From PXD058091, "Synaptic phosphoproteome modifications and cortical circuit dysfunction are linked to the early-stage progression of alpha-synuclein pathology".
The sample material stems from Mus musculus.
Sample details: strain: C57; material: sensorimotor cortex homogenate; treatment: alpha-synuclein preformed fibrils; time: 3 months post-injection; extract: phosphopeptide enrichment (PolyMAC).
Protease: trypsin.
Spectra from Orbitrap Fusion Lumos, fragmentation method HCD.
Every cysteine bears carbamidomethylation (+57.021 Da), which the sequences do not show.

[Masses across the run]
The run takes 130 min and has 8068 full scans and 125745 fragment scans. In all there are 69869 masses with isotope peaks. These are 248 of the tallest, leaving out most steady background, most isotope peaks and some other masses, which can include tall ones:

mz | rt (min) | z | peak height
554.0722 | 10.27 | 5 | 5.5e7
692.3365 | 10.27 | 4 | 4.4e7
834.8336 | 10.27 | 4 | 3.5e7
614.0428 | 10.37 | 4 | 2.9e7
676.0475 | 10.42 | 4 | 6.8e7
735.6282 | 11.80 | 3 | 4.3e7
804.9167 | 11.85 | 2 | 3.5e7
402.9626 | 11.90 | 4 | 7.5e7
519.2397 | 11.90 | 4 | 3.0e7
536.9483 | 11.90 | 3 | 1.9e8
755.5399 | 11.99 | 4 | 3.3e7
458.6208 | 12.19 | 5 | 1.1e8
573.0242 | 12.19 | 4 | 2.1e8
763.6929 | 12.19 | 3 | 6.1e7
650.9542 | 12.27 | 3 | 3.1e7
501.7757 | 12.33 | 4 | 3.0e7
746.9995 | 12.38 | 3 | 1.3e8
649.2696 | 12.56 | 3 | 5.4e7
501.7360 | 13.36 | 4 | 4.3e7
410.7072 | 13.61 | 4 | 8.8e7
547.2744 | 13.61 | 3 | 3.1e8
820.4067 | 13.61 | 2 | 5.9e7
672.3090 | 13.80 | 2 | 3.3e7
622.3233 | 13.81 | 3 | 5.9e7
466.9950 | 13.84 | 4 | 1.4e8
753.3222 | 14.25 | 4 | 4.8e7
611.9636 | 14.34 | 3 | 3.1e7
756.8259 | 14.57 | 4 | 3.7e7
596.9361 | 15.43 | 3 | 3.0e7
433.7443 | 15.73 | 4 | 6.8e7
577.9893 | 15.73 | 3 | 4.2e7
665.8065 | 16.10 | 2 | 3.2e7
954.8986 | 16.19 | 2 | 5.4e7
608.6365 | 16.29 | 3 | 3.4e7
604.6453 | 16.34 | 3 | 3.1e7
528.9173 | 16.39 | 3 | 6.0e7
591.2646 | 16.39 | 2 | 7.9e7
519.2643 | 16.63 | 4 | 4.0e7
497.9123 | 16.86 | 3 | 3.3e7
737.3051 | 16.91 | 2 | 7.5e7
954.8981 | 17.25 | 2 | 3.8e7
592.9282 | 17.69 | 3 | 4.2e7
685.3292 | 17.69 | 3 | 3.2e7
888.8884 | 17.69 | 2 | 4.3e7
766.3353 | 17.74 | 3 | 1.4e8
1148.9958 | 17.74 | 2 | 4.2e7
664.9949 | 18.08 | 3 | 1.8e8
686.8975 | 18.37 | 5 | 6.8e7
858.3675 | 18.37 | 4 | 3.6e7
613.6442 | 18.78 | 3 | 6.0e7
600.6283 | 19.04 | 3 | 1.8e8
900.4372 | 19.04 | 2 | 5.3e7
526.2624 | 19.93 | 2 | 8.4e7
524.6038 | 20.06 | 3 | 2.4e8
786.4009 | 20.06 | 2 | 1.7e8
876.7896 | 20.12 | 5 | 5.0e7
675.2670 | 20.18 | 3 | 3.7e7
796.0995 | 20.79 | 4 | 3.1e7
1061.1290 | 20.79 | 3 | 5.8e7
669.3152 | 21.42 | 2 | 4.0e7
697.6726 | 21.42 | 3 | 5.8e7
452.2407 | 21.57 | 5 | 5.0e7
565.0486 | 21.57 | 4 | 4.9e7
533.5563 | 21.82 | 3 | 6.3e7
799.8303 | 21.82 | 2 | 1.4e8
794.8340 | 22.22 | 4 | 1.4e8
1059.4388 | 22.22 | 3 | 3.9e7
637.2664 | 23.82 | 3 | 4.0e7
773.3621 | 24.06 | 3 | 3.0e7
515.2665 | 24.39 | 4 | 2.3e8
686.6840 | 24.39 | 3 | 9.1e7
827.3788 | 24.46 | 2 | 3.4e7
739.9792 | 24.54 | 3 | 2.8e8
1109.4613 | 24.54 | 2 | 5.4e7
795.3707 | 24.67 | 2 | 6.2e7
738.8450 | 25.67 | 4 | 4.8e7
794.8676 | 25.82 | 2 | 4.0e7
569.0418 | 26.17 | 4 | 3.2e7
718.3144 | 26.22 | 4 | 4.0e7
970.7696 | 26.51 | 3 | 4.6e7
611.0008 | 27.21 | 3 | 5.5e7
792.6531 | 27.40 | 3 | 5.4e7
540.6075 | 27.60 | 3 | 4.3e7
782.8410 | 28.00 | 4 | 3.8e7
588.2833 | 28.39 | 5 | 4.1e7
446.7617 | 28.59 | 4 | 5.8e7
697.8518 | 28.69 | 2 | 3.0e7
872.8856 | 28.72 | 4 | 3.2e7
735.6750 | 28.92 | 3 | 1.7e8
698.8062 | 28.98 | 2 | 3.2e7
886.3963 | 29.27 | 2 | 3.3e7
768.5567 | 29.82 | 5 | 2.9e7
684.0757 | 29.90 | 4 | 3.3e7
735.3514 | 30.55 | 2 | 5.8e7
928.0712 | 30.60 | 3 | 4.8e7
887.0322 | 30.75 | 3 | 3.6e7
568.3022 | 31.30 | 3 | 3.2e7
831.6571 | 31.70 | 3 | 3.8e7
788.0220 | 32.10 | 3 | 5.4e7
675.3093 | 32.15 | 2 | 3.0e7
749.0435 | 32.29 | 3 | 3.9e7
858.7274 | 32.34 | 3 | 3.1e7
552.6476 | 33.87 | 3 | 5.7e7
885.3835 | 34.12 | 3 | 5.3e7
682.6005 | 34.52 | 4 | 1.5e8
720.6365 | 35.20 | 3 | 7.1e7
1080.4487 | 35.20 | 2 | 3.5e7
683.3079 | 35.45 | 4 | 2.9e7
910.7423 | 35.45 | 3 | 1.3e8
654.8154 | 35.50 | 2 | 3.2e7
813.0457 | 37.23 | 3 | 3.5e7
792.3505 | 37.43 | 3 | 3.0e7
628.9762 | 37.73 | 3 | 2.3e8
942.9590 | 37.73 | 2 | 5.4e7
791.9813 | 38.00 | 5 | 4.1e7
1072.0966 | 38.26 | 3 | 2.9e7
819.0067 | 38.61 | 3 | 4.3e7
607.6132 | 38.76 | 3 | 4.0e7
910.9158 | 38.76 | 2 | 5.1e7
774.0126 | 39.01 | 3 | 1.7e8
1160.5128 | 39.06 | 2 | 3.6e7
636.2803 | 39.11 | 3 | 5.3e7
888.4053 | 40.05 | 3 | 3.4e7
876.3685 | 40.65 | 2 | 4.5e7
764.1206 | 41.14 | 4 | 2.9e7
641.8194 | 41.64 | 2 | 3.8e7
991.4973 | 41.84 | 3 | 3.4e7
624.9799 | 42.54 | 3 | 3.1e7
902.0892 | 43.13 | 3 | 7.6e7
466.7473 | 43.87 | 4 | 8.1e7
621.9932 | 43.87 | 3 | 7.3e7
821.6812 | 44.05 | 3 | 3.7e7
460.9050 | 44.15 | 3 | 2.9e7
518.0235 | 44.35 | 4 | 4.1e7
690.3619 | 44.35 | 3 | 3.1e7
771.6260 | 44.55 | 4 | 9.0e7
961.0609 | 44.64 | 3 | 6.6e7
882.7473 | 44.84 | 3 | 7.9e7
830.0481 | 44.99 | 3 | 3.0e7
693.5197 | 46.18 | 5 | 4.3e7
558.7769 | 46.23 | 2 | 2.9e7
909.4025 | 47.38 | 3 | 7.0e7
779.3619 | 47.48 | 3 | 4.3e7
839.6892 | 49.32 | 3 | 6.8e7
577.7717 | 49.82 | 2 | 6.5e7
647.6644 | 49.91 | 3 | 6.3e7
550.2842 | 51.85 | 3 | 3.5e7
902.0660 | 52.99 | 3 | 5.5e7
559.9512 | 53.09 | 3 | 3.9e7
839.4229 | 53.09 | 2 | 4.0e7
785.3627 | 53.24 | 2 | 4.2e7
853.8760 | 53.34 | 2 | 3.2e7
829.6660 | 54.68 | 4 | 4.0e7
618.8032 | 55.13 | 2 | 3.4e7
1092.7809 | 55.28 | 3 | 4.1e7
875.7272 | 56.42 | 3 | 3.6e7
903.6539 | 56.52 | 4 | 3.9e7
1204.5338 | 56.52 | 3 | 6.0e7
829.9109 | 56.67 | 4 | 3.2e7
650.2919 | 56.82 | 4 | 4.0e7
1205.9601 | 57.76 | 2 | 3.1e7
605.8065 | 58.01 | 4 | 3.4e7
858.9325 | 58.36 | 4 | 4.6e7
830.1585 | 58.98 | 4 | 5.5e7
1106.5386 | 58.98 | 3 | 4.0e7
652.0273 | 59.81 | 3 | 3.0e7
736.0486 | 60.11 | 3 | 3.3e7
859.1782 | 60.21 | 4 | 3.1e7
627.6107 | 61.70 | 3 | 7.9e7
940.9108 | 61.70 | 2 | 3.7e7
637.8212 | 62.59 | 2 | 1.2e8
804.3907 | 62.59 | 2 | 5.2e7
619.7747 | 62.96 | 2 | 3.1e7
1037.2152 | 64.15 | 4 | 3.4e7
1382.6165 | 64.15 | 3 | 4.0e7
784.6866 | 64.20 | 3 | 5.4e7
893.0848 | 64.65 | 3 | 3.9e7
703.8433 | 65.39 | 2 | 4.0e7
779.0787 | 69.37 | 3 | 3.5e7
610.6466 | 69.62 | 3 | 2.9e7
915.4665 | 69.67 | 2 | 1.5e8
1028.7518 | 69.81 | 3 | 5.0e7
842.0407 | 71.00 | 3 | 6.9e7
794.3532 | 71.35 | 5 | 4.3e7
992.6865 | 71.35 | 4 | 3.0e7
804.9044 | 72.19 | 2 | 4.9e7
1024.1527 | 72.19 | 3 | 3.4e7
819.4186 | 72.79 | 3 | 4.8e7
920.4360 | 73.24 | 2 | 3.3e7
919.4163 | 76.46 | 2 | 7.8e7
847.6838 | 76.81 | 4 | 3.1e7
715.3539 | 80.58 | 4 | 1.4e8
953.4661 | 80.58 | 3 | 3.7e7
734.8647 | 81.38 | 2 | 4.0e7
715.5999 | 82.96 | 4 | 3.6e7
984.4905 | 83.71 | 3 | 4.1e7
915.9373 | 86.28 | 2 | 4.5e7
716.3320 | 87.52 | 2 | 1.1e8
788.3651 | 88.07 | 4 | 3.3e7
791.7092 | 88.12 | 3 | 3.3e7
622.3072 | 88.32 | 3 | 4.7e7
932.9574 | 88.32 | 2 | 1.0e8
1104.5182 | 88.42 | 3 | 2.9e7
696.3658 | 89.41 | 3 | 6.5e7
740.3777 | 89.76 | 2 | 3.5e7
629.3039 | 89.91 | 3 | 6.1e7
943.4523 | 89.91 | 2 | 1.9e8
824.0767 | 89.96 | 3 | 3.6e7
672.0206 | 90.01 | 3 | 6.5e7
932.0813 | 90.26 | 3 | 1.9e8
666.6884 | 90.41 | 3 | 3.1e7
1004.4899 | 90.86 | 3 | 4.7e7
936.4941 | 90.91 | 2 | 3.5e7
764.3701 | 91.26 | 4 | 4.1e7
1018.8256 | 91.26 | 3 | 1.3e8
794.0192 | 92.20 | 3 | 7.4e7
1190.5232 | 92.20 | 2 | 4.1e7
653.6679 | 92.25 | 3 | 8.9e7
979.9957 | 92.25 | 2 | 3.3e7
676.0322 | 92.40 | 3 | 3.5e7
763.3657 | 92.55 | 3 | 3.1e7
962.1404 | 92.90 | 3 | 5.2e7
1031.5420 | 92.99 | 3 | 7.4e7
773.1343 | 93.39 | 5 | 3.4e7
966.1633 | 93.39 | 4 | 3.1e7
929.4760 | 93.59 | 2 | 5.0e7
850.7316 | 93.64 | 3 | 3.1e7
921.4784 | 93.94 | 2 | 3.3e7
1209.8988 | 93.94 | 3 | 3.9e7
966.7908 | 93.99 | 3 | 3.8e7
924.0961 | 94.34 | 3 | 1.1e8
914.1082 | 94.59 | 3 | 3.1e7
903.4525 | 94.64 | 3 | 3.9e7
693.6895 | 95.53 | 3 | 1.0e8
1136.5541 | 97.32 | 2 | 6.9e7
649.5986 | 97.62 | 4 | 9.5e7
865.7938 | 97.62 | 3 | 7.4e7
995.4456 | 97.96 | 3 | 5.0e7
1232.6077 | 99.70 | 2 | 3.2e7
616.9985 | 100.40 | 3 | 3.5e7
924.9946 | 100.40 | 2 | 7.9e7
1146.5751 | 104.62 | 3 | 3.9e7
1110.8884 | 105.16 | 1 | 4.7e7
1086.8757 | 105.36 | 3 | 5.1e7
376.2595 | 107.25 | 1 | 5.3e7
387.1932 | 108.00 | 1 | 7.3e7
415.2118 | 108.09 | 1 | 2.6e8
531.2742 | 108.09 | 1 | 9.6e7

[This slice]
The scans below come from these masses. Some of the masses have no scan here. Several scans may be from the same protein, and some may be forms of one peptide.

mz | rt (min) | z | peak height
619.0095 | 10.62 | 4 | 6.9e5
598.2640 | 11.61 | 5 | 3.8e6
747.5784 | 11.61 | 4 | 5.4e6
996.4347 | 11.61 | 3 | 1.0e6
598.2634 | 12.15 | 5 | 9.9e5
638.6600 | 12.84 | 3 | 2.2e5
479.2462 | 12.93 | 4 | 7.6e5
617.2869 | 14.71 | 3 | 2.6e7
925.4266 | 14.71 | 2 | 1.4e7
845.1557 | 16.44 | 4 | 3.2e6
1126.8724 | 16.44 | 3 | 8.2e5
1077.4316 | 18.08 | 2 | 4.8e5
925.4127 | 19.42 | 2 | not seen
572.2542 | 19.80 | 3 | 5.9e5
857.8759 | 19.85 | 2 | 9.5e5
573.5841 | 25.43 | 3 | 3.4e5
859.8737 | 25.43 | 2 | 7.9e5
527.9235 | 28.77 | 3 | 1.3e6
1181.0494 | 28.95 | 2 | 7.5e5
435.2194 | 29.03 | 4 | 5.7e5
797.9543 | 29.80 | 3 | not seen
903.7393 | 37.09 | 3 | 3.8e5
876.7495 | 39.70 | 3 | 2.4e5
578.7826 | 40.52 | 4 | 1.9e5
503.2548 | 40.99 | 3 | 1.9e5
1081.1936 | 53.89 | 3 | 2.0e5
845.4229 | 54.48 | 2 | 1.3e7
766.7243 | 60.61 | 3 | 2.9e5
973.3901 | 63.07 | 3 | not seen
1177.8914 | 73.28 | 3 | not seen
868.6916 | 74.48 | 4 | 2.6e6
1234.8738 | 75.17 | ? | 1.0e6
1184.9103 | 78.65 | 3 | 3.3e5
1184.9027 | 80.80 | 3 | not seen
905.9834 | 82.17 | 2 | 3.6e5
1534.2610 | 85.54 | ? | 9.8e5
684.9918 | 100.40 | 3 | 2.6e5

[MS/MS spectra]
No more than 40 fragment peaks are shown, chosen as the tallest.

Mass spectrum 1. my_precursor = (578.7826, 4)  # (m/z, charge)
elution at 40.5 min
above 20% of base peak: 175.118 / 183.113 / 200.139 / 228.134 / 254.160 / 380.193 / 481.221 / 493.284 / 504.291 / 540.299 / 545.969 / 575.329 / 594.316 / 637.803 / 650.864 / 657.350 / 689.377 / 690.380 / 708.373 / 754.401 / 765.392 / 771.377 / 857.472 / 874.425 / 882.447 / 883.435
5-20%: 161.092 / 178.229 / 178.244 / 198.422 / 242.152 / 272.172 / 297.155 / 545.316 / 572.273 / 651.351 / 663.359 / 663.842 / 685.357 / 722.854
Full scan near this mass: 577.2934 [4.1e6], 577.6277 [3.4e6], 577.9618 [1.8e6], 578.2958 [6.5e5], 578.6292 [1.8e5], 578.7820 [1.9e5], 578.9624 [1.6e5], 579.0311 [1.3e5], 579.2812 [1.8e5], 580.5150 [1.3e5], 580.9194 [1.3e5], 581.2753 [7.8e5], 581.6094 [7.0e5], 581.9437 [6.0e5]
Possible sequences:
1. NLTSS(+79.97)SLNDISDKPEKDQLK (speculative)
2. NLTS(+79.97)SSLNDISDKPEKDQLK (speculative)
3. NLT(+79.97)SSSLNDISDKPEKDQLK (speculative)
4. NLTSSS(+79.97)LNDISDKPEKDQLK (speculative)
These differ only in where the modification sits.
Labelled peaks (best match): 857.47 y7, 493.28 y8²⁺, 594.32 y10²⁺, 650.86 y11²⁺, 708.37 y12²⁺, 765.39 y13²⁺, 228.13 b2, 572.27 b6-H3PO4, 685.36 b7-H3PO4, 200.14 a2, 771.38 parent³⁺

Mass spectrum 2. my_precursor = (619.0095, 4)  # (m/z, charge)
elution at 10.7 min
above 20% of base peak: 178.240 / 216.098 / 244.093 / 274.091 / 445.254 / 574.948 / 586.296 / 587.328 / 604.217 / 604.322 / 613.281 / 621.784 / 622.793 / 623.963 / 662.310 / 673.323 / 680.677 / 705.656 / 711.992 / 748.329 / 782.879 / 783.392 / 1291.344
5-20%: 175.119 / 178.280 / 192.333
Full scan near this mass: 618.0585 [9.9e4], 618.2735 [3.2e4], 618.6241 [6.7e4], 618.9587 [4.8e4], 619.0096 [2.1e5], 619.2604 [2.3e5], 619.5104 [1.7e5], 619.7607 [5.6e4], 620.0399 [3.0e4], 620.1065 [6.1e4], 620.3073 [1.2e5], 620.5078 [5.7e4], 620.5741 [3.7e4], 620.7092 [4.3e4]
Possible sequences:
1. NEEDEGHSNSS(+79.97)PRHTEAAAAQR (fair)
2. NEEDEGHS(+79.97)NSSPRHTEAAAAQR (speculative)
3. NEEDEGHSNS(+79.97)SPRHTEAAAAQR (speculative)
These differ only in where the modification sits.
Labelled peaks (best match): 175.12 y1, 445.25 y4, 587.33 y6, 604.32 y11²⁺, 244.09 b2, 782.88 y15-H3PO4²⁺, 216.10 a2

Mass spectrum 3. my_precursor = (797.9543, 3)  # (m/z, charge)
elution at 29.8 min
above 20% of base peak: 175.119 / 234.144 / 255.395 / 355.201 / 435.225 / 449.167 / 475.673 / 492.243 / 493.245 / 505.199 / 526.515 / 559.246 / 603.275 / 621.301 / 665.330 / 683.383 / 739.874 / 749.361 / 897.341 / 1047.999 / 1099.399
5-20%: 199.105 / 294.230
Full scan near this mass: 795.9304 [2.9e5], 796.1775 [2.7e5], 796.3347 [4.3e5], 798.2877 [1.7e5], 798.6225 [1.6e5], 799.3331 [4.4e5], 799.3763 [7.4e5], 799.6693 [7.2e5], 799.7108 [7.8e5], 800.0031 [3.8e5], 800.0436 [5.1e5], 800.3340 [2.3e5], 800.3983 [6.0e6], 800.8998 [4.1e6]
Possible sequences:
1. (+42.01)-MHGHGGYDSDFS(+79.97)DDEQGGGSSK (good)
Labelled peaks: 234.14 y2, 435.23 y5, 492.24 y6, 505.20 b4, 897.34 b8, 449.17 b8²⁺, 1099.40 b10, 603.28 y7-NH3

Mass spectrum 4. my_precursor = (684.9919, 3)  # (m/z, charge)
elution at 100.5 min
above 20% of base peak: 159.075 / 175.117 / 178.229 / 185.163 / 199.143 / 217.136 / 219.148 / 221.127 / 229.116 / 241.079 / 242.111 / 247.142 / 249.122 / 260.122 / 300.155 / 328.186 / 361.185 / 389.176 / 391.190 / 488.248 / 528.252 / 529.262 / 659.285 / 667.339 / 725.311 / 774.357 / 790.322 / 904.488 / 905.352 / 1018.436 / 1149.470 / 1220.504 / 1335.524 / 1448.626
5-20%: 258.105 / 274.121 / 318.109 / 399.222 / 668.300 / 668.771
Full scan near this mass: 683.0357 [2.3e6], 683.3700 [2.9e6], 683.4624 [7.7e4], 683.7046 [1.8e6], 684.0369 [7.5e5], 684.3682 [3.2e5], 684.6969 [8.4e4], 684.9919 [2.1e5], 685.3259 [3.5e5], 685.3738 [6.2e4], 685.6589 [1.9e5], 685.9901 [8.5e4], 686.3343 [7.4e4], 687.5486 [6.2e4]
Possible sequences:
1. TGTFVVIDAMLDMMHSER (firm)
Labelled peaks: 175.12 y1, 391.19 y3, 528.25 y4, 659.29 y5, 790.32 y6, 905.35 y7, 1018.44 y8, 1149.47 y9, 1220.50 y10, 1335.52 y11, 1448.63 y12, 774.36 y13²⁺, 159.08 b2, 260.12 b3, 904.49 b9, 242.11 b3-H2O, 389.18 b4-H2O, 488.25 b5-H2O, 199.14 internal VV, 219.15 internal FV-CO, 221.13 internal TF-CO, 229.12 internal ID, 247.14 internal FV, 249.12 internal TF, 300.16 internal IDA, 318.11 internal DAM, 328.19 internal VID, 399.22 internal VIDA

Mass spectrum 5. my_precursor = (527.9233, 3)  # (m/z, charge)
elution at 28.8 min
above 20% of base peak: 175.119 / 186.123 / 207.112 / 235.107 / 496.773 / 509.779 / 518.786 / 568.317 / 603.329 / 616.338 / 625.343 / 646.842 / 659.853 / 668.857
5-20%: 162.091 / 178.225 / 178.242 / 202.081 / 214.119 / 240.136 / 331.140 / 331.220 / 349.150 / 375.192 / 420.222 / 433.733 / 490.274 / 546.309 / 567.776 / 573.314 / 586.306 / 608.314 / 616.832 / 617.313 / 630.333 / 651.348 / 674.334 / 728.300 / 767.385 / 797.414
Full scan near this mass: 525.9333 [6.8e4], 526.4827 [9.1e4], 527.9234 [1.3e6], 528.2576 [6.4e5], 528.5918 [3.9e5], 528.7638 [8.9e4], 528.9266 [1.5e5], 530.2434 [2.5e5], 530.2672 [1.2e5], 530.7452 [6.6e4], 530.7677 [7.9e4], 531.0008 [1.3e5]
Possible sequences:
1. FSNVGLVHTS(+79.97)ERR (fair)
2. FSNVGLVHT(+79.97)SERR (speculative)
These differ only in where the modification sits.
Labelled peaks (best match): 175.12 y1, 331.22 y2, 728.30 y5, 567.78 y9²⁺, 617.31 y10²⁺, 674.33 y11²⁺, 235.11 b2, 349.15 b3, 630.33 y5-H3PO4, 767.39 y6-H3PO4, 433.73 y7-H3PO4²⁺, 490.27 y8-H3PO4²⁺, 518.79 y9-H3PO4²⁺, 568.32 y10-H3PO4²⁺, 608.31 y10-H2O²⁺, 625.34 y11-H3PO4²⁺, 668.86 y12-H3PO4²⁺, 331.14 b3-H2O, 207.11 a2, 186.12 internal NV-CO, 202.08 internal SN, 214.12 internal NV

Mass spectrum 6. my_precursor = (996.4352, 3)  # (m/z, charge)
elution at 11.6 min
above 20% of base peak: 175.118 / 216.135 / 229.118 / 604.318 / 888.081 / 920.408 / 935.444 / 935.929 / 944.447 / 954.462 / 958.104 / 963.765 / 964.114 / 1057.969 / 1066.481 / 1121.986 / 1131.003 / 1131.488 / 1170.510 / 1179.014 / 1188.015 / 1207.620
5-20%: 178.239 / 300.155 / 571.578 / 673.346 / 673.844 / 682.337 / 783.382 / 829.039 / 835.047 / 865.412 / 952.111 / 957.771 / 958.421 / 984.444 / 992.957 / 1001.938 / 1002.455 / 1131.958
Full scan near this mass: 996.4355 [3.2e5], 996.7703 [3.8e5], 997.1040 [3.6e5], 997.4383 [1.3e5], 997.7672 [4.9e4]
Possible sequences:
1. IDASKNEEDEGHSNSS(+79.97)PRHTEAAAAQR (good)
Labelled peaks: 175.12 y1, 954.46 y9, 1207.62 y11, 604.32 y11²⁺, 229.12 b2, 300.16 b3, 1002.46 b9, 1131.49 b10, 682.34 y13-H3PO4²⁺, 920.41 y17-NH3²⁺, 944.45 y18-H3PO4²⁺, 1001.94 y19-H3PO4²⁺, 1066.48 y20-H3PO4²⁺, 1131.00 y21-H3PO4²⁺, 1188.02 y22-H3PO4²⁺, 984.44 b9-H2O, 1170.51 b11-H2O, 963.77 parent-H3PO4³⁺, 216.14 internal SK

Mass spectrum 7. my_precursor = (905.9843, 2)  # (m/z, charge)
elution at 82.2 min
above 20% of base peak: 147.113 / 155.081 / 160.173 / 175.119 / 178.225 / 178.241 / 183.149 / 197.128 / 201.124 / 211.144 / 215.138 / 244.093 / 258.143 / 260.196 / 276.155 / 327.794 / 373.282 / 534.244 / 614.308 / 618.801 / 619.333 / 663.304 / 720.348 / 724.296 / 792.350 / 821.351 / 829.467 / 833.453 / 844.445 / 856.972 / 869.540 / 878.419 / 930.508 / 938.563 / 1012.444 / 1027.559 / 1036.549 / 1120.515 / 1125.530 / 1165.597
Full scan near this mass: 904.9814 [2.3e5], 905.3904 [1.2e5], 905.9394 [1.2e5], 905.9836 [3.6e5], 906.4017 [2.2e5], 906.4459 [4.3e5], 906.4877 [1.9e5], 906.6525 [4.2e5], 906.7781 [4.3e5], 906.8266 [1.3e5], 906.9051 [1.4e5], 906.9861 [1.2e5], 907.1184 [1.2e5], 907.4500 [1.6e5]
Possible sequences:
1. LTMGMLKS(+79.97)PNTAILIK (firm)
Labelled peaks: 147.11 y1, 260.20 y2, 373.28 y3, 869.54 y8, 1036.55 y9, 215.14 b2, 534.24 b5, 663.30 b12²⁺, 938.56 y9-H3PO4, 197.13 b2-H2O, 844.45 b8-H3PO4, 614.31 b12-H3PO4²⁺

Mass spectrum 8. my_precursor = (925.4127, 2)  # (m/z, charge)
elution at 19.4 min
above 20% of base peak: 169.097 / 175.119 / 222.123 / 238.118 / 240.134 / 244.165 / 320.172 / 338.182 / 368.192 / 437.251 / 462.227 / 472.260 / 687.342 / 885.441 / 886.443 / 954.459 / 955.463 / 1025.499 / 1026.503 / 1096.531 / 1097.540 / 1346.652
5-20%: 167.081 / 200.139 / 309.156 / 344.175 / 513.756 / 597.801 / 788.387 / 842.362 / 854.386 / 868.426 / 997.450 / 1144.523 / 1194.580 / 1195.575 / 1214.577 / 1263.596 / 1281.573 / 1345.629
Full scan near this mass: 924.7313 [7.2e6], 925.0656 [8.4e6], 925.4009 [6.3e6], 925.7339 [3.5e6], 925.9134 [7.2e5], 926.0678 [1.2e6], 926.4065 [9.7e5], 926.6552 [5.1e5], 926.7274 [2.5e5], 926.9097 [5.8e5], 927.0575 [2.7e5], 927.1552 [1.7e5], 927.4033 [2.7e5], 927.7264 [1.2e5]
Possible sequences:
1. LSHVQSQT(+79.97)N(+0.98)GGTSPMPK (tentative)
Labelled peaks: 244.17 y2, 472.26 y4, 338.18 b3, 437.25 b4, 320.17 b3-H2O

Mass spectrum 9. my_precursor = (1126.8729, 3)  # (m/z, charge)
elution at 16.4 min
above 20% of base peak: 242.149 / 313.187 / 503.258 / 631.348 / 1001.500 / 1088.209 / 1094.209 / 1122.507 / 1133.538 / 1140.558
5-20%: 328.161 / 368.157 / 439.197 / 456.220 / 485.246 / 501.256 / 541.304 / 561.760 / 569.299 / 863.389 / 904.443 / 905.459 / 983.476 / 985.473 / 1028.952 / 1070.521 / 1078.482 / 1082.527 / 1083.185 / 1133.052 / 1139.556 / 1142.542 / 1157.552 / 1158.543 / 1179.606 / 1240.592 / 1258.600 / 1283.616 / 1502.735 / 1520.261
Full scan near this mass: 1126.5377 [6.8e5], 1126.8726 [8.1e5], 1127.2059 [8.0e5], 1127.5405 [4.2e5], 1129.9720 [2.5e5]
Possible sequences:
1. IQAQQQATKPSKEVSGPNETSS(+79.97)PGSEKPSGSR picked at isotope +1 (good)
Labelled peaks: 503.26 y5, 631.35 y6, 904.44 y9, 1001.50 y10, 501.26 y10²⁺, 242.15 b2, 313.19 b3, 569.30 b5, 485.25 y5-H2O, 983.48 y10-H2O, 1070.52 y11-H3PO4, 1157.55 y12-H3PO4, 1258.60 y13-H3PO4, 328.16 internal QAQ, 456.22 internal QAQQ

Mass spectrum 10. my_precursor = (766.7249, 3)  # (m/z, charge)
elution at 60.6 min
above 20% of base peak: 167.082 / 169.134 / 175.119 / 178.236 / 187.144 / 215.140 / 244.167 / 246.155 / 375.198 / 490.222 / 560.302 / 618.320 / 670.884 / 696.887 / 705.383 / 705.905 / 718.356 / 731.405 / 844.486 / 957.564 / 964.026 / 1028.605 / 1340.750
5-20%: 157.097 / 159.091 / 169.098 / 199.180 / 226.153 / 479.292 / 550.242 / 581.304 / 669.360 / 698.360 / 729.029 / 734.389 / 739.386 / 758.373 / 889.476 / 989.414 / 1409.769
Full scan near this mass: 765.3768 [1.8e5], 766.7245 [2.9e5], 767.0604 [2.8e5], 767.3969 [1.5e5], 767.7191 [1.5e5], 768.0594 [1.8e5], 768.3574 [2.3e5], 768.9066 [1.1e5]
Possible sequences:
1. LTMGM(+15.99)LKS(+79.97)PNTAILIKDEAR (fair)
2. LTM(+15.99)GMLKS(+79.97)PNTAILIKDEAR (speculative)
These differ only in where the modification sits.
Labelled peaks (best match): 175.12 y1, 246.16 y2, 375.20 y3, 490.22 y4, 618.32 y5, 731.41 y6, 844.49 y7, 957.56 y8, 479.29 y8²⁺, 1028.61 y9, 1340.75 y12, 670.88 y12²⁺, 729.03 y19³⁺, 215.14 b2, 550.24 b5, 1409.77 y13-H3PO4, 705.38 y13-H3PO4²⁺, 187.14 a2

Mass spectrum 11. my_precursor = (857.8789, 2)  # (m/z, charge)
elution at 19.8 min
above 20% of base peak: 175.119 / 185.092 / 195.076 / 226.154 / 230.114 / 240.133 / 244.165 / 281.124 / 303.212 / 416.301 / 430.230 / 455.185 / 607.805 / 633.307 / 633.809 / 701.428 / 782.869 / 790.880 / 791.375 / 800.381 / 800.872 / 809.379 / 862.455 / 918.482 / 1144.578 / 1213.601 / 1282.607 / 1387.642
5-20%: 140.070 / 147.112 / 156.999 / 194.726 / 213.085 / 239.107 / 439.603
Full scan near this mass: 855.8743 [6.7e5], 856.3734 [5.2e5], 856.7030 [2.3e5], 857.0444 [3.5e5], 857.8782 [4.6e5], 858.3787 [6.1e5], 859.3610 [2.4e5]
Possible sequences:
1. QTSSS(+79.97)PEGCGVEIKR (fair)
2. QTS(+79.97)SSPEGCGVEIKR (speculative)
3. QTSS(+79.97)SPEGCGVEIKR (speculative)
These differ only in where the modification sits.
Labelled peaks (best match): 175.12 y1, 303.21 y2, 416.30 y3, 701.43 y6, 918.48 y8, 1144.58 y10, 230.11 b2, 1213.60 y11-H3PO4, 213.09 b2-NH3

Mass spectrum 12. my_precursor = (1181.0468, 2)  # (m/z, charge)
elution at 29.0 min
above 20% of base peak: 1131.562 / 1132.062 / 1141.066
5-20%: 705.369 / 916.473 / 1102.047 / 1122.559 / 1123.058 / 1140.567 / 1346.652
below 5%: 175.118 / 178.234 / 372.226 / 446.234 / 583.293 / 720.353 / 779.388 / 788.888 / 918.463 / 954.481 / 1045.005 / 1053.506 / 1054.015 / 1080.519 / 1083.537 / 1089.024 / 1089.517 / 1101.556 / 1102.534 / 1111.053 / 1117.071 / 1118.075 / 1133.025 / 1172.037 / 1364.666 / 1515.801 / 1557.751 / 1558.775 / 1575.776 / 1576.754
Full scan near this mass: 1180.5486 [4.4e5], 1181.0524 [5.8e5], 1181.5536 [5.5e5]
Possible sequences:
1. LSYAGGRPPSYAGS(+79.97)PVHHAAER picked at isotope +1 (fair)
2. LSYAGGRPPS(+79.97)YAGSPVHHAAER picked at isotope +1 (speculative)
These differ only in where the modification sits.
Labelled peaks (best match): 175.12 y1, 446.23 y4, 583.29 y5, 720.35 y6, 916.47 y8, 705.37 b7, 1557.75 y15-H3PO4, 1346.65 b14-H3PO4, 1131.56 parent-H3PO4²⁺, 1172.04 parent-NH3²⁺, 1132.06 parent-H3PO4²⁺ M+1

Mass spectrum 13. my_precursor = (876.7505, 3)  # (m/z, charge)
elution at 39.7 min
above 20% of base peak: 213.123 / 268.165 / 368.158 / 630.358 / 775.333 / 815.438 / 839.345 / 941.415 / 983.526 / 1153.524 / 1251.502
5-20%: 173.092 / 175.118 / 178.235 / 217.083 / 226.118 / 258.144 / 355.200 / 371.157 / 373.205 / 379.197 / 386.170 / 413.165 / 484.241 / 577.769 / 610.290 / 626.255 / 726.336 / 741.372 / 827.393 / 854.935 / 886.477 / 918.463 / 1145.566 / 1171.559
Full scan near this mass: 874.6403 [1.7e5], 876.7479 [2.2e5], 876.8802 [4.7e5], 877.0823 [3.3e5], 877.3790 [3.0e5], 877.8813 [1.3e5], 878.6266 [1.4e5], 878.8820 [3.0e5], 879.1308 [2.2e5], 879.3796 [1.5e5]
Possible sequences:
1. SSGAT(+79.97)PVSGPPPPSASSTPAGQPTAVSR (speculative)
2. S(+79.97)SGATPVSGPPPPSASSTPAGQPTAVSR (speculative)
3. SSGATPVSGPPPPSASST(+79.97)PAGQPTAVSR (speculative)
4. SS(+79.97)GATPVSGPPPPSASSTPAGQPTAVSR (speculative)
These differ only in where the modification sits.
Labelled peaks (best match): 175.12 y1, 630.36 y6, 815.44 y8, 886.48 y9, 983.53 y10, 386.17 b5-H3PO4, 726.34 b9-H3PO4, 226.12 internal PAG, 258.14 internal AVS, 379.20 internal PPPS

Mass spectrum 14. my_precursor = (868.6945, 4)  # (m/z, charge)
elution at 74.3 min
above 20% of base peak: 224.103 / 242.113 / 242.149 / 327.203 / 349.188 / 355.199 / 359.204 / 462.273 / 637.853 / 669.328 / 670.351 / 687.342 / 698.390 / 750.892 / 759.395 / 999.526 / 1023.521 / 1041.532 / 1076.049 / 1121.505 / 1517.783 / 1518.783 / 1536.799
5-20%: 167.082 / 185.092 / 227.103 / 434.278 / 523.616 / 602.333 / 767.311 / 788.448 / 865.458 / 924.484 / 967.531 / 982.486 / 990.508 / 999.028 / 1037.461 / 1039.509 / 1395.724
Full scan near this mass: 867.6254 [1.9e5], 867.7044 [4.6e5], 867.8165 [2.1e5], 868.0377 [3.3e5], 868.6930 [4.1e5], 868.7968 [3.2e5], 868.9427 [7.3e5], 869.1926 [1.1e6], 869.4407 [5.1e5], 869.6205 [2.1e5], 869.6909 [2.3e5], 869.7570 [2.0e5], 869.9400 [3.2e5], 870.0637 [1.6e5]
Possible sequences:
1. RLNNLSPASHLASSS(+79.97)PPPGLPSGLPSGLPSGSPSR (tentative)
2. RLNNLSPASHLAS(+79.97)SSPPPGLPSGLPSGLPSGSPSR (speculative)
3. RLNNLSPASHLASS(+79.97)SPPPGLPSGLPSGLPSGSPSR (speculative)
4. RLNNLSPASHLASSSPPPGLPSGLPSGLPSGS(+79.97)PSR (speculative)
These differ only in where the modification sits.
Labelled peaks (best match): 359.20 y3, 687.34 y7, 1041.53 y11, 1395.72 y15, 698.39 b6, 602.33 b11²⁺, 637.85 b12²⁺, 990.51 b30³⁺, 669.33 y7-H2O, 1023.52 y11-H2O, 1517.78 b15-H3PO4, 759.40 b15-H3PO4²⁺, 167.08 internal SP-H2O, 185.09 internal SP, 224.10 internal PSG-H2O, 242.11 internal PSG, 349.19 internal PPPG, 355.20 internal GLPS, 462.27 internal PPPGL, 1518.78 b15-H3PO4 M+1

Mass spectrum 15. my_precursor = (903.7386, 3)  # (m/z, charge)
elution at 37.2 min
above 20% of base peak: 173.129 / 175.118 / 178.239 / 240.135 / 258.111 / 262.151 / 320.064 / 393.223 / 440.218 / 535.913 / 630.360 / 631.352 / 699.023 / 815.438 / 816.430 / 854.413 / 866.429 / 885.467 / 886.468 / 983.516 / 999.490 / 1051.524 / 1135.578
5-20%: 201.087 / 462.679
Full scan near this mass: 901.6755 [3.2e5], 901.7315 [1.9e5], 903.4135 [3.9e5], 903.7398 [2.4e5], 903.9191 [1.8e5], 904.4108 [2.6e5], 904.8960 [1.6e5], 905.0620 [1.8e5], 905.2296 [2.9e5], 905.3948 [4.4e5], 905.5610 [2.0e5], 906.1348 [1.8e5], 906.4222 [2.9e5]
Possible sequences: unidentified

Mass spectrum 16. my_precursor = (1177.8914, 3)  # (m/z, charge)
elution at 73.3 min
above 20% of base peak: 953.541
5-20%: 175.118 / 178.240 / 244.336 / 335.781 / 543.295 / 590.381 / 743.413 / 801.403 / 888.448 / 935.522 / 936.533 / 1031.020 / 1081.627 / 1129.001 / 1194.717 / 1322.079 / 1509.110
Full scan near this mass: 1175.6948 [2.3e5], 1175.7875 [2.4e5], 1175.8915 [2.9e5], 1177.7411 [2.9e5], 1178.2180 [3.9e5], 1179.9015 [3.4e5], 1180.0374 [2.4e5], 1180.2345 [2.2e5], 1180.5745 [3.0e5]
Possible sequences:
1. ISENYSDKS(+79.97)DVENADESSSSILKPLISPAAER (speculative)
2. ISENYS(+79.97)DKSDVENADESSSSILKPLISPAAER (speculative)
3. ISENYSDKSDVENADESSS(+79.97)SILKPLISPAAER (speculative)
4. IS(+79.97)ENYSDKSDVENADESSSSILKPLISPAAER (speculative)
These differ only in where the modification sits.
Labelled peaks (best match): 175.12 y1, 543.30 y5, 743.41 y7, 953.54 y9, 1081.63 y10, 1194.72 y11, 935.52 y9-H2O, 936.53 y9-NH3

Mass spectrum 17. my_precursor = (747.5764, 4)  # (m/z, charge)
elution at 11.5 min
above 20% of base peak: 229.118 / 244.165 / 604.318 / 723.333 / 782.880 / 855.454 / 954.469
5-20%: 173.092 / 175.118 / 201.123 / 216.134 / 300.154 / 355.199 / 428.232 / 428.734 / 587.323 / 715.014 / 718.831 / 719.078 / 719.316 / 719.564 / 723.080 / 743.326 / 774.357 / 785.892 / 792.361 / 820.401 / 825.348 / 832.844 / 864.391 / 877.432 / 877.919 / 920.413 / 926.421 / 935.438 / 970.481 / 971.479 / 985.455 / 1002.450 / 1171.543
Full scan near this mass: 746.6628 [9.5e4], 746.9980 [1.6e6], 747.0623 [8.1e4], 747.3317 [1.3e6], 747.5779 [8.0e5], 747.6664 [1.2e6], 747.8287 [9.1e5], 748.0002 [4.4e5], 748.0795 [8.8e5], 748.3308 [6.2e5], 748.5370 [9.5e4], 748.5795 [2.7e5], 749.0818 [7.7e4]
The same neutral mass as scan 6, at another charge and at about the same time. Recurring here: scan 6's b2, b3, b9, y1, y9 and y11²⁺.
Possible sequences:
1. IDASKNEEDEGHSNSS(+79.97)PRHTEAAAAQR (fair)
2. IDASKNEEDEGHS(+79.97)NSSPRHTEAAAAQR (speculative)
3. IDASKNEEDEGHSNS(+79.97)SPRHTEAAAAQR (speculative)
These differ only in where the modification sits.
Labelled peaks (best match): 175.12 y1, 587.32 y6, 954.47 y9, 604.32 y11²⁺, 229.12 b2, 300.15 b3, 1002.45 b9, 428.23 y4-NH3, 782.88 y15-H3PO4²⁺, 201.12 a2, 723.08 parent-H3PO4⁴⁺, 743.33 parent-NH3⁴⁺, 216.13 internal SK, 723.33 parent-H3PO4⁴⁺ M+1

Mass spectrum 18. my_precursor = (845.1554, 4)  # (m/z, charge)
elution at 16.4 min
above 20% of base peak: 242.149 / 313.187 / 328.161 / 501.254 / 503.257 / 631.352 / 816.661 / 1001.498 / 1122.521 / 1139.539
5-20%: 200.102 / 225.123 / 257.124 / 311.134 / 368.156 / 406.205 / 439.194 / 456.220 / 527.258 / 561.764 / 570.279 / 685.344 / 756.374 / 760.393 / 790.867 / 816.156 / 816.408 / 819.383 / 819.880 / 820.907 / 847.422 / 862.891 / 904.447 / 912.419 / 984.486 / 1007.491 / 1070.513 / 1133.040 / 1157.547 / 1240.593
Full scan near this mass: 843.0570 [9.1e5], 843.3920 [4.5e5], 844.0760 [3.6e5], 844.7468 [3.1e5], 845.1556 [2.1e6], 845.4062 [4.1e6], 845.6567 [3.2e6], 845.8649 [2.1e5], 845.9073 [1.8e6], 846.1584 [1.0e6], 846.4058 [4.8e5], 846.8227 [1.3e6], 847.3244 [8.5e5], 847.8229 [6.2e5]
Possible sequences:
1. IQAQQQATKPSKEVSGPNETSS(+79.97)PGSEKPSGSR (fair)
Labelled peaks: 406.21 y4, 503.26 y5, 631.35 y6, 760.39 y7, 847.42 y8, 904.45 y9, 1001.50 y10, 501.25 y10²⁺, 242.15 b2, 313.19 b3, 1070.51 y11-H3PO4, 1157.55 y12-H3PO4, 225.12 b2-NH3, 200.10 internal QA, 257.12 internal QQ, 328.16 internal QAQ, 456.22 internal QAQQ

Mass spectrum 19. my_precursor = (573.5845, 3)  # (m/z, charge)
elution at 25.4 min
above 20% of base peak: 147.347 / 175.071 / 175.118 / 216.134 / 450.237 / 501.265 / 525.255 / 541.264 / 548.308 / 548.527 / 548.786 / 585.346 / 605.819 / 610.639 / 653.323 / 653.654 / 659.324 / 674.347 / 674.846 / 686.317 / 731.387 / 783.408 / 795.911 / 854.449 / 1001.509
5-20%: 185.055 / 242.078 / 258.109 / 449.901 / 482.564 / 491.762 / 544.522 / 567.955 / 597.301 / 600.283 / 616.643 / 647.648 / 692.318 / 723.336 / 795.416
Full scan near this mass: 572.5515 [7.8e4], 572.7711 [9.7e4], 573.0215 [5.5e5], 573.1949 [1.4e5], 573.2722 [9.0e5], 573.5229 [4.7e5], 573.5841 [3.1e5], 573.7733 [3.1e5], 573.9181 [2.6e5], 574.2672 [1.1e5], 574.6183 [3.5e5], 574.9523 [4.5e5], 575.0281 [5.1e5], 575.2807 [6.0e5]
Possible sequences:
1. DSGSSSVFAES(+79.97)PGGKAR (good)
Labelled peaks: 175.12 y1, 585.35 y6, 783.41 y8-H3PO4, 854.45 y9-H3PO4, 1001.51 y10-H3PO4, 501.27 y10-H3PO4²⁺, 185.06 b2-H2O, 242.08 b3-H2O, 175.07 a2

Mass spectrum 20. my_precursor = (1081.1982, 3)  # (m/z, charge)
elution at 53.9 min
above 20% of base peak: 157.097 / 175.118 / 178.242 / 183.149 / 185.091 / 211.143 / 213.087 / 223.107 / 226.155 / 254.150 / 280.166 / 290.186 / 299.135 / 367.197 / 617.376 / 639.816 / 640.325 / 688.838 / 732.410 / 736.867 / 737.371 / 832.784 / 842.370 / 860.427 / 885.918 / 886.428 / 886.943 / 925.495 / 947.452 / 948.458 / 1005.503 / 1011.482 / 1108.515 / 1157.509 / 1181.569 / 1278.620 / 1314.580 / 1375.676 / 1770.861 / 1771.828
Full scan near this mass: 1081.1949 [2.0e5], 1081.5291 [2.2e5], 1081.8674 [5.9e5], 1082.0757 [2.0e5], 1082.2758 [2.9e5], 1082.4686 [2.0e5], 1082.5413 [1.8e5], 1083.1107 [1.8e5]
Possible sequences:
1. LPPSS(+79.97)PQKLADVSAPSGGPPPPHSPYSGPPSR (tentative)
2. LPPSSPQKLADVS(+79.97)APSGGPPPPHSPYSGPPSR (speculative)
3. LPPS(+79.97)SPQKLADVSAPSGGPPPPHSPYSGPPSR (speculative)
These differ only in where the modification sits.
Labelled peaks (best match): 175.12 y1, 860.43 y8, 947.45 y9, 1181.57 y11, 1278.62 y12, 639.82 y12²⁺, 1375.68 y13, 736.87 y14²⁺, 1770.86 y18, 885.92 y18²⁺, 211.14 b2, 1005.50 y21-H2O²⁺, 290.19 b3-H2O, 1011.48 b9-NH3, 183.15 a2, 157.10 internal PS-CO, 185.09 internal PS, 299.14 internal PSGG, 737.37 y14²⁺ M+1

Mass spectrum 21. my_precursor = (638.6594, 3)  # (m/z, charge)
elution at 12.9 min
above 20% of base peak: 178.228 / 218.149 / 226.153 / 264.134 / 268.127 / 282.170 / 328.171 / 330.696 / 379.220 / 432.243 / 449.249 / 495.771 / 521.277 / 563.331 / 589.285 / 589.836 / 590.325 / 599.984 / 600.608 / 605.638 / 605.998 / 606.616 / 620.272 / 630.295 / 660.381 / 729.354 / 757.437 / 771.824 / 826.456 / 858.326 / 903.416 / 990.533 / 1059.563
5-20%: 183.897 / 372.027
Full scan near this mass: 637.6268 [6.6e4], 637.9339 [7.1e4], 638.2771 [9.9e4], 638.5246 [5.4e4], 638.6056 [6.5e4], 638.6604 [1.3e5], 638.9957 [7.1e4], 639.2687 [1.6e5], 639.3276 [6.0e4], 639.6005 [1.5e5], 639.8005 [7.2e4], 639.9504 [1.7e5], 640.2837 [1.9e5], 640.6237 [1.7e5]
Possible sequences:
1. YRTEKPSKS(+79.97)PPPPPPR (good)
Labelled peaks: 563.33 y5, 282.17 y5²⁺, 660.38 y6, 330.70 y6²⁺, 757.44 y7, 379.22 y7²⁺, 990.53 b8, 495.77 b8²⁺, 449.25 y4-NH3, 826.46 y8-H3PO4, 1059.56 b9-H3PO4, 606.00 parent-H3PO4³⁺, 226.15 internal KP

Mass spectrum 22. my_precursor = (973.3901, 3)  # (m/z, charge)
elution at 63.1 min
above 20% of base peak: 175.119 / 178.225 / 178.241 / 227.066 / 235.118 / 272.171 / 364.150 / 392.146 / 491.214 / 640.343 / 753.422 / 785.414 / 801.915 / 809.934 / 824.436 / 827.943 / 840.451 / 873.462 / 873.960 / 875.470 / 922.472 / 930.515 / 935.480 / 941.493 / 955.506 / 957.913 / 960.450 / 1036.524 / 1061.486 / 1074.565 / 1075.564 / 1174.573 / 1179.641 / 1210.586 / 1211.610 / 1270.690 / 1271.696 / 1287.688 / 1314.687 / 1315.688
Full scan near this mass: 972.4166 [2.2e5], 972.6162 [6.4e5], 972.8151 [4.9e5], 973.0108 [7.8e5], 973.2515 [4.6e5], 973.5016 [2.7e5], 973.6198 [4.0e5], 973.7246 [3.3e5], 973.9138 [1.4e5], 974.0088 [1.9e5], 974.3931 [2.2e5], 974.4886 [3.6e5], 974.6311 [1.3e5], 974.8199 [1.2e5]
Possible sequences:
1. (+42.01)-SDFVESEAEES(+79.97)EEEYNHEGEVVPR (tentative)
2. (+42.01)-SDFVES(+79.97)EAEESEEEYNHEGEVVPR (speculative)
3. (+42.01)-SDFVESEAEESEEEY(+79.97)NHEGEVVPR (speculative)
These differ only in where the modification sits.
Labelled peaks (best match): 175.12 y1, 272.17 y2, 785.41 y7, 922.47 y8, 1036.52 y9, 392.15 b3, 491.21 b4, 227.07 b2-H2O, 364.15 a3

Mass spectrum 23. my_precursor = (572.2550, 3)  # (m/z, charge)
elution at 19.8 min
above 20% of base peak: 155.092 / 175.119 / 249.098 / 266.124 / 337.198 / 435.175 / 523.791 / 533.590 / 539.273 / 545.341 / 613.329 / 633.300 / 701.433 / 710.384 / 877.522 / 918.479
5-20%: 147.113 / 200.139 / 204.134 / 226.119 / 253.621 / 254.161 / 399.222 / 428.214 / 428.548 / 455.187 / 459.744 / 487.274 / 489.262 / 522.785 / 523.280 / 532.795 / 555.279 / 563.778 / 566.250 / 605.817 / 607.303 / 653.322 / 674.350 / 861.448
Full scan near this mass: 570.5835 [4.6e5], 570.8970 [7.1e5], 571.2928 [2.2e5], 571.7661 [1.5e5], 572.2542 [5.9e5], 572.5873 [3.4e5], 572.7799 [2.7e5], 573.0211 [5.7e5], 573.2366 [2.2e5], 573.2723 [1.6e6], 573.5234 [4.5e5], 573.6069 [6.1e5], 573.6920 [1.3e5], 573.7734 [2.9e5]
Possible sequences:
1. QTSSS(+79.97)PEGCGVEIKR (good)
Labelled peaks: 175.12 y1, 545.34 y4, 701.43 y6, 861.45 y7, 918.48 y8, 459.74 y8²⁺, 200.14 y3-NH3²⁺, 563.78 y10-H2O²⁺, 607.30 y11-H3PO4²⁺, 566.25 parent-H2O³⁺, 399.22 internal GVEI

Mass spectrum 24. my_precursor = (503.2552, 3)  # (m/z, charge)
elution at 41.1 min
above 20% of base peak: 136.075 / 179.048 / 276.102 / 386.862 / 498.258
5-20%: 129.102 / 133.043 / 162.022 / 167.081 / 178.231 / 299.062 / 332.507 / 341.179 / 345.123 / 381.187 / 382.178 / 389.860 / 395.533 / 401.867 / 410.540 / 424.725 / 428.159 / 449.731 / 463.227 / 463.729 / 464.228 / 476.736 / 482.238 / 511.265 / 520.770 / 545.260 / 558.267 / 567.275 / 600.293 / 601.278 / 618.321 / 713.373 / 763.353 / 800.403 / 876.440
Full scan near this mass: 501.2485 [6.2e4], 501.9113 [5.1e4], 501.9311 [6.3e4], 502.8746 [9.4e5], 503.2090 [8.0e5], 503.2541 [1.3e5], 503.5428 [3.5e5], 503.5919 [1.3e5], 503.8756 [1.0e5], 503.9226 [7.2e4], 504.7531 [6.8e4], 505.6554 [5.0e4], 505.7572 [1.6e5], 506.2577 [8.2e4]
Possible sequences:
1. S(+79.97)PNTAILIKDEAR (good)
Labelled peaks: 618.32 y5, 567.28 b10²⁺, 167.08 b2-H3PO4, 382.18 b4-H3PO4

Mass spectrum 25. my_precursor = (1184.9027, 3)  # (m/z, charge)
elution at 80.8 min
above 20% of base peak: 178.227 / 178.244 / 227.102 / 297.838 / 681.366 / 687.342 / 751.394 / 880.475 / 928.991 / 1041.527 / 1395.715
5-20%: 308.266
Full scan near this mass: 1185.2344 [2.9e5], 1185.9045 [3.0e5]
Possible sequences:
1. RLN(+0.98)NLSPASHLASS(+79.97)S(+79.97)PPPGLPSGLPSGLPSGSPSR (speculative)
2. RLNNLS(+79.97)PASHLASSS(+79.97)PPPGLPSGLPSGLPSGSPSR picked at isotope +1 (speculative)
3. RLNN(+0.98)LSPASHLASS(+79.97)S(+79.97)PPPGLPSGLPSGLPSGSPSR (speculative)
4. RLNNLSPAS(+79.97)HLASSS(+79.97)PPPGLPSGLPSGLPSGSPSR picked at isotope +1 (speculative)
Labelled peaks (best match): 687.34 y7, 1041.53 y11, 1395.72 y15, 928.99 y20²⁺, 681.37 b6-H2O

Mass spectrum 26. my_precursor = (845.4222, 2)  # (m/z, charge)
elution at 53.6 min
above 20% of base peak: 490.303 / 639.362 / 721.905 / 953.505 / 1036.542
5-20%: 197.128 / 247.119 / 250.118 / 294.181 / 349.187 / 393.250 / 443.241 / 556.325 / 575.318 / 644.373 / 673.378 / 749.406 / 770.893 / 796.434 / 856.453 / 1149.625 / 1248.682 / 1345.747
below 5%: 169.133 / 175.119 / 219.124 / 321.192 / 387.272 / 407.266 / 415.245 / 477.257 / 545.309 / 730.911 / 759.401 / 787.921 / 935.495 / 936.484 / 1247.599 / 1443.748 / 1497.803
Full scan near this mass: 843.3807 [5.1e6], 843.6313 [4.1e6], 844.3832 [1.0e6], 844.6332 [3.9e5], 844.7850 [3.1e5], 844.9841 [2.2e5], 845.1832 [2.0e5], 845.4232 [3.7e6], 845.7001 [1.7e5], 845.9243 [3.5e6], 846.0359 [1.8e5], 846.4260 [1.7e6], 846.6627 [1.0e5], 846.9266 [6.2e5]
Possible sequences: no reliable match

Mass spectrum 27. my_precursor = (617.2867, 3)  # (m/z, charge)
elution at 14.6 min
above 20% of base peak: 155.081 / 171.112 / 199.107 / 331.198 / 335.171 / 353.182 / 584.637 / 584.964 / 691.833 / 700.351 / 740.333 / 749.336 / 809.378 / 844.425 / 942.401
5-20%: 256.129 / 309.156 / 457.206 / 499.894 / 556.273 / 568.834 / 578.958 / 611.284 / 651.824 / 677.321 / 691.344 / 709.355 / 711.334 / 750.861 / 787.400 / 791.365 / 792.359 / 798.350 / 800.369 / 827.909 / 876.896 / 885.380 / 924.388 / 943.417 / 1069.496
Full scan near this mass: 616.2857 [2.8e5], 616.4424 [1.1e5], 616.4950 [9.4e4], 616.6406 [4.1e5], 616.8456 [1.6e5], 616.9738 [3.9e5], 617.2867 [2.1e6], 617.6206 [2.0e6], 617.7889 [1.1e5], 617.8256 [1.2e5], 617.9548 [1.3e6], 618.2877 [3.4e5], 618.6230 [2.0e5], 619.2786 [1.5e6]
Possible sequences:
1. PGPTPSGTNVGSSGRS(+79.97)PSK (good)
2. PGPTPSGTNVGSS(+79.97)GRSPSK (speculative)
3. PGPTPSGTNVGSSGRSPS(+79.97)K (speculative)
These differ only in where the modification sits.
Labelled peaks (best match): 331.20 y3, 798.35 y7, 885.38 y8, 942.40 y9, 749.34 y15²⁺, 876.90 y18²⁺, 155.08 b2, 353.18 b4, 809.38 b9, 787.40 y8-H3PO4, 844.43 y9-H3PO4, 924.39 y9-H2O, 651.82 y14-H3PO4²⁺, 700.35 y15-H3PO4²⁺, 740.33 y15-H2O²⁺, 827.91 y18-H3PO4²⁺, 335.17 b4-H2O, 677.32 b8-H2O, 791.37 b9-H2O, 792.36 b9-NH3, 711.33 b16-H3PO4²⁺, 611.28 parent-H2O³⁺, 171.11 internal PT-CO, 199.11 internal PT, 256.13 internal GPT, 457.21 internal PSGTN, 556.27 internal PSGTNV

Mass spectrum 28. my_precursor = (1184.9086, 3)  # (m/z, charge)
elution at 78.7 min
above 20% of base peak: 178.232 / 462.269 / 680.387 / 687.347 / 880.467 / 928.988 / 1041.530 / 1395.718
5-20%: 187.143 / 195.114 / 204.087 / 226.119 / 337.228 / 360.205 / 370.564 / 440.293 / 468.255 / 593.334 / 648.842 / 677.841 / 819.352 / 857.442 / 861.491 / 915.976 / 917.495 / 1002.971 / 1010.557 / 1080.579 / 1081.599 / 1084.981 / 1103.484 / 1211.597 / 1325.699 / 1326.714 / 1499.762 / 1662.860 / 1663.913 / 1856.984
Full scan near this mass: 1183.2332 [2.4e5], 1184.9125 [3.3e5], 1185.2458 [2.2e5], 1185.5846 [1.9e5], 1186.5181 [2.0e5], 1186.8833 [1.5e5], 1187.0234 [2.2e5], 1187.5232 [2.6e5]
Possible sequences:
1. RLNNLS(+79.97)PASHLASSS(+79.97)PPPGLPSGLPSGLPSGSPSR picked at isotope +1 (fair)
2. RLNNLS(+79.97)PASHLASS(+79.97)SPPPGLPSGLPSGLPSGSPSR picked at isotope +1 (speculative)
3. RLNNLS(+79.97)PASHLAS(+79.97)SSPPPGLPSGLPSGLPSGSPSR picked at isotope +1 (speculative)
These differ only in where the modification sits.
Labelled peaks (best match): 687.35 y7, 857.44 y9, 1041.53 y11, 1395.72 y15, 1662.86 y18, 880.47 y19²⁺, 1856.98 y20, 928.99 y20²⁺, 677.84 b12²⁺, 680.39 b6-H3PO4, 468.26 b9-H3PO4²⁺, 593.33 b11-H3PO4²⁺, 195.11 internal PP, 462.27 internal PPPGL

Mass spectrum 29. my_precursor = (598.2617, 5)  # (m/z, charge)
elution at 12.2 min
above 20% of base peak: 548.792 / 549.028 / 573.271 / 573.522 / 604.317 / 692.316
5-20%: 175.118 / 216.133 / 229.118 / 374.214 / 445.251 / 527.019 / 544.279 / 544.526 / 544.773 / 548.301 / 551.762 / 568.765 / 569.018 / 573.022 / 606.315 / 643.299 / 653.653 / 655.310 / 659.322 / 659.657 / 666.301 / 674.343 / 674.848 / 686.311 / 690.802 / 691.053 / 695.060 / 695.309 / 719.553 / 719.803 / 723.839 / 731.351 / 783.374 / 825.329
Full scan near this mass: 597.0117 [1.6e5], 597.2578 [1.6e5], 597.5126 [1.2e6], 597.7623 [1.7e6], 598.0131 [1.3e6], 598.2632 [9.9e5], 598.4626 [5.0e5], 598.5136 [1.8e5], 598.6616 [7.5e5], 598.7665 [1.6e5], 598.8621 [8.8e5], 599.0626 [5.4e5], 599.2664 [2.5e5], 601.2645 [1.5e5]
Possible sequences:
1. IDASKNEEDEGHSNSS(+79.97)PRHTEAAAAQR (speculative)
2. IDAS(+79.97)KNEEDEGHSNSSPRHTEAAAAQR (speculative)
3. IDASKNEEDEGHS(+79.97)NSSPRHTEAAAAQR (speculative)
These differ only in where the modification sits.
Labelled peaks (best match): 175.12 y1, 374.21 y3, 445.25 y4, 604.32 y11²⁺, 229.12 b2

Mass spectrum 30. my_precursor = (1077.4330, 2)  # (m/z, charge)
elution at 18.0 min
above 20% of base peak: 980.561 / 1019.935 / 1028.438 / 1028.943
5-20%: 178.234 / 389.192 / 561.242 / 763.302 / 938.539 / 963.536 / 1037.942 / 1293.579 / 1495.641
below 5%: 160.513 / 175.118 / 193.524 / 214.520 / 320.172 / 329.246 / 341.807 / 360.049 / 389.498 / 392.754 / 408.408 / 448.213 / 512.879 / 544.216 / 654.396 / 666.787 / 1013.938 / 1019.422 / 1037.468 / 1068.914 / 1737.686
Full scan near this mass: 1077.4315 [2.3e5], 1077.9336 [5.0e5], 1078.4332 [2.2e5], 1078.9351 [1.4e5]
Possible sequences:
1. RYS(+79.97)GDSDSSASSAQSGPMGAR (good)
Labelled peaks: 175.12 y1, 1293.58 y14, 1495.64 y16, 320.17 b2, 389.19 b3-H3PO4, 561.24 b5-H3PO4, 763.30 b7-H3PO4, 1028.44 parent-H3PO4²⁺, 1068.91 parent-NH3²⁺

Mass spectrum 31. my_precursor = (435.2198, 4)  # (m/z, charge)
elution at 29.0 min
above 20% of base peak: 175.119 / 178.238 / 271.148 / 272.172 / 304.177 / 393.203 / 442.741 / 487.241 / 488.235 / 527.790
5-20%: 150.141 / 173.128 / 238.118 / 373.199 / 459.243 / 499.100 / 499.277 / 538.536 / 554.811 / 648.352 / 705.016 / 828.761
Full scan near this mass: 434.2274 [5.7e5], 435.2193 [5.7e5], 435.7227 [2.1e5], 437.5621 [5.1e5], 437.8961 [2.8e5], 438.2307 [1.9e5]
Possible sequences:
1. RFS(+79.97)NVGLVHTSERR (firm)
Labelled peaks: 175.12 y1, 648.35 y5, 393.20 y6²⁺, 442.74 y7²⁺, 499.28 y8²⁺, 527.79 y9²⁺, 304.18 b2, 373.20 b3-H3PO4, 487.24 b4-H3PO4

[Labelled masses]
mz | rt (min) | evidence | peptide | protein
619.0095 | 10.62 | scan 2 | NEEDEGHSNSS(+79.97)PRHTEAAAAQR (site uncertain) | Hnrnpd
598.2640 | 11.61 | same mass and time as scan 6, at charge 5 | IDASKNEEDEGHSNSS(+79.97)PRHTEAAAAQR | Hnrnpd
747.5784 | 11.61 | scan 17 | IDASKNEEDEGHSNSS(+79.97)PRHTEAAAAQR (site uncertain) | Hnrnpd
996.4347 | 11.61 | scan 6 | IDASKNEEDEGHSNSS(+79.97)PRHTEAAAAQR | Hnrnpd
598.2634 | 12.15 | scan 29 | IDASKNEEDEGHSNSS(+79.97)PRHTEAAAAQR (only a guess) | Hnrnpd, if the peptide is right
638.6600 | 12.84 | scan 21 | YRTEKPSKS(+79.97)PPPPPPR | Srcin1
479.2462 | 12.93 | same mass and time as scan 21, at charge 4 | YRTEKPSKS(+79.97)PPPPPPR | Srcin1
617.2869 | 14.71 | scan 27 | PGPTPSGTNVGSSGRS(+79.97)PSK (site uncertain) | Sec61b
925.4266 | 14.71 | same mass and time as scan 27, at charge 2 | PGPTPSGTNVGSSGRS(+79.97)PSK (site uncertain) | Sec61b
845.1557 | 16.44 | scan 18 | IQAQQQATKPSKEVSGPNETSS(+79.97)PGSEKPSGSR (uncertain) | Srcin1, if the peptide is right
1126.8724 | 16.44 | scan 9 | IQAQQQATKPSKEVSGPNETSS(+79.97)PGSEKPSGSR picked at isotope +1 | Srcin1
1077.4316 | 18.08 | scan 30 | RYS(+79.97)GDSDSSASSAQSGPMGAR | Gas2l1
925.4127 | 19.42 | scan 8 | LSHVQSQT(+79.97)N(+0.98)GGTSPMPK (uncertain) | Lrfn4, if the peptide is right
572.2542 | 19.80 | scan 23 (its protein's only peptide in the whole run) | QTSSS(+79.97)PEGCGVEIKR | Ercc4 (rests on one peptide)
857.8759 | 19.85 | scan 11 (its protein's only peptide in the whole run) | QTSSS(+79.97)PEGCGVEIKR (site uncertain) | Ercc4 (rests on one peptide)
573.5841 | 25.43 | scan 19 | DSGSSSVFAES(+79.97)PGGKAR | Srcin1
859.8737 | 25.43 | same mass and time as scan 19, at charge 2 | DSGSSSVFAES(+79.97)PGGKAR | Srcin1
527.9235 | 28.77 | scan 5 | FSNVGLVHTS(+79.97)ERR (site uncertain) | Srcin1
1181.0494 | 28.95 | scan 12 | LSYAGGRPPSYAGS(+79.97)PVHHAAER picked at isotope +1 (site uncertain) | Srcin1
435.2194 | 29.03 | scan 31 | RFS(+79.97)NVGLVHTSERR | Srcin1
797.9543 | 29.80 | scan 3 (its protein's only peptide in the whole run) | (+42.01)-MHGHGGYDSDFS(+79.97)DDEQGGGSSK | Fra10ac1 (rests on one peptide)
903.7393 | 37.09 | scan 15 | unassigned | -
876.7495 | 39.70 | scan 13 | SSGAT(+79.97)PVSGPPPPSASSTPAGQPTAVSR (only a guess) | Srcin1, if the peptide is right
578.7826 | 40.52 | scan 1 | NLTSS(+79.97)SLNDISDKPEKDQLK (site uncertain) | Slc4a4
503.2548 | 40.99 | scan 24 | S(+79.97)PNTAILIKDEAR | Srcin1
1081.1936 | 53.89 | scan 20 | LPPSS(+79.97)PQKLADVSAPSGGPPPPHSPYSGPPSR (site uncertain) | Srcin1
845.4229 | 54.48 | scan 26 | unassigned | -
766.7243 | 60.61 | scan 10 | LTMGM(+15.99)LKS(+79.97)PNTAILIKDEAR (site uncertain) | Srcin1
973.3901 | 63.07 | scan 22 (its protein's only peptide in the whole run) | (+42.01)-SDFVESEAEES(+79.97)EEEYNHEGEVVPR (site uncertain) | Supt6h (rests on one peptide)
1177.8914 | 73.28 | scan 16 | ISENYSDKS(+79.97)DVENADESSSSILKPLISPAAER (only a guess) | Slc4a4, if the peptide is right
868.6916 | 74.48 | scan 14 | RLNNLSPASHLASSS(+79.97)PPPGLPSGLPSGLPSGSPSR (only a guess) | Srcin1, if the peptide is right
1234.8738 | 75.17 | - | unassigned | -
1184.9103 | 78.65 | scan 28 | RLNNLS(+79.97)PASHLASSS(+79.97)PPPGLPSGLPSGLPSGSPSR picked at isotope +1 (site uncertain) | Srcin1
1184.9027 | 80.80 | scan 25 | RLN(+0.98)NLSPASHLASS(+79.97)S(+79.97)PPPGLPSGLPSGLPSGSPSR (only a guess) | Srcin1, if the peptide is right
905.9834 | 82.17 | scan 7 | LTMGMLKS(+79.97)PNTAILIK | Srcin1
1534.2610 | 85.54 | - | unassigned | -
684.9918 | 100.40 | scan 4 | TGTFVVIDAMLDMMHSER | Ptpra

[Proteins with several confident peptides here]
- Scans 2, 6 and 17: 2 peptides of Heterogeneous nuclear ribonucleoprotein D0 (Hnrnpd, Q60668). These scans cover residues 68-94 of its 355 residues. Scan 29 may belong here too.
- Scans 5, 7, 9, 10, 12, 19, 20, 21, 24, 28 and 31: 11 peptides of SRC kinase signaling inhibitor 1 (Srcin1, Q9QWI6). These scans cover residues 77-90, 286-305, 361-395, 398-419, 536-567, 578-594, 1062-1077 and 1201-1232 of its 1250 residues. Scans 13, 14, 18 and 25 may belong here too.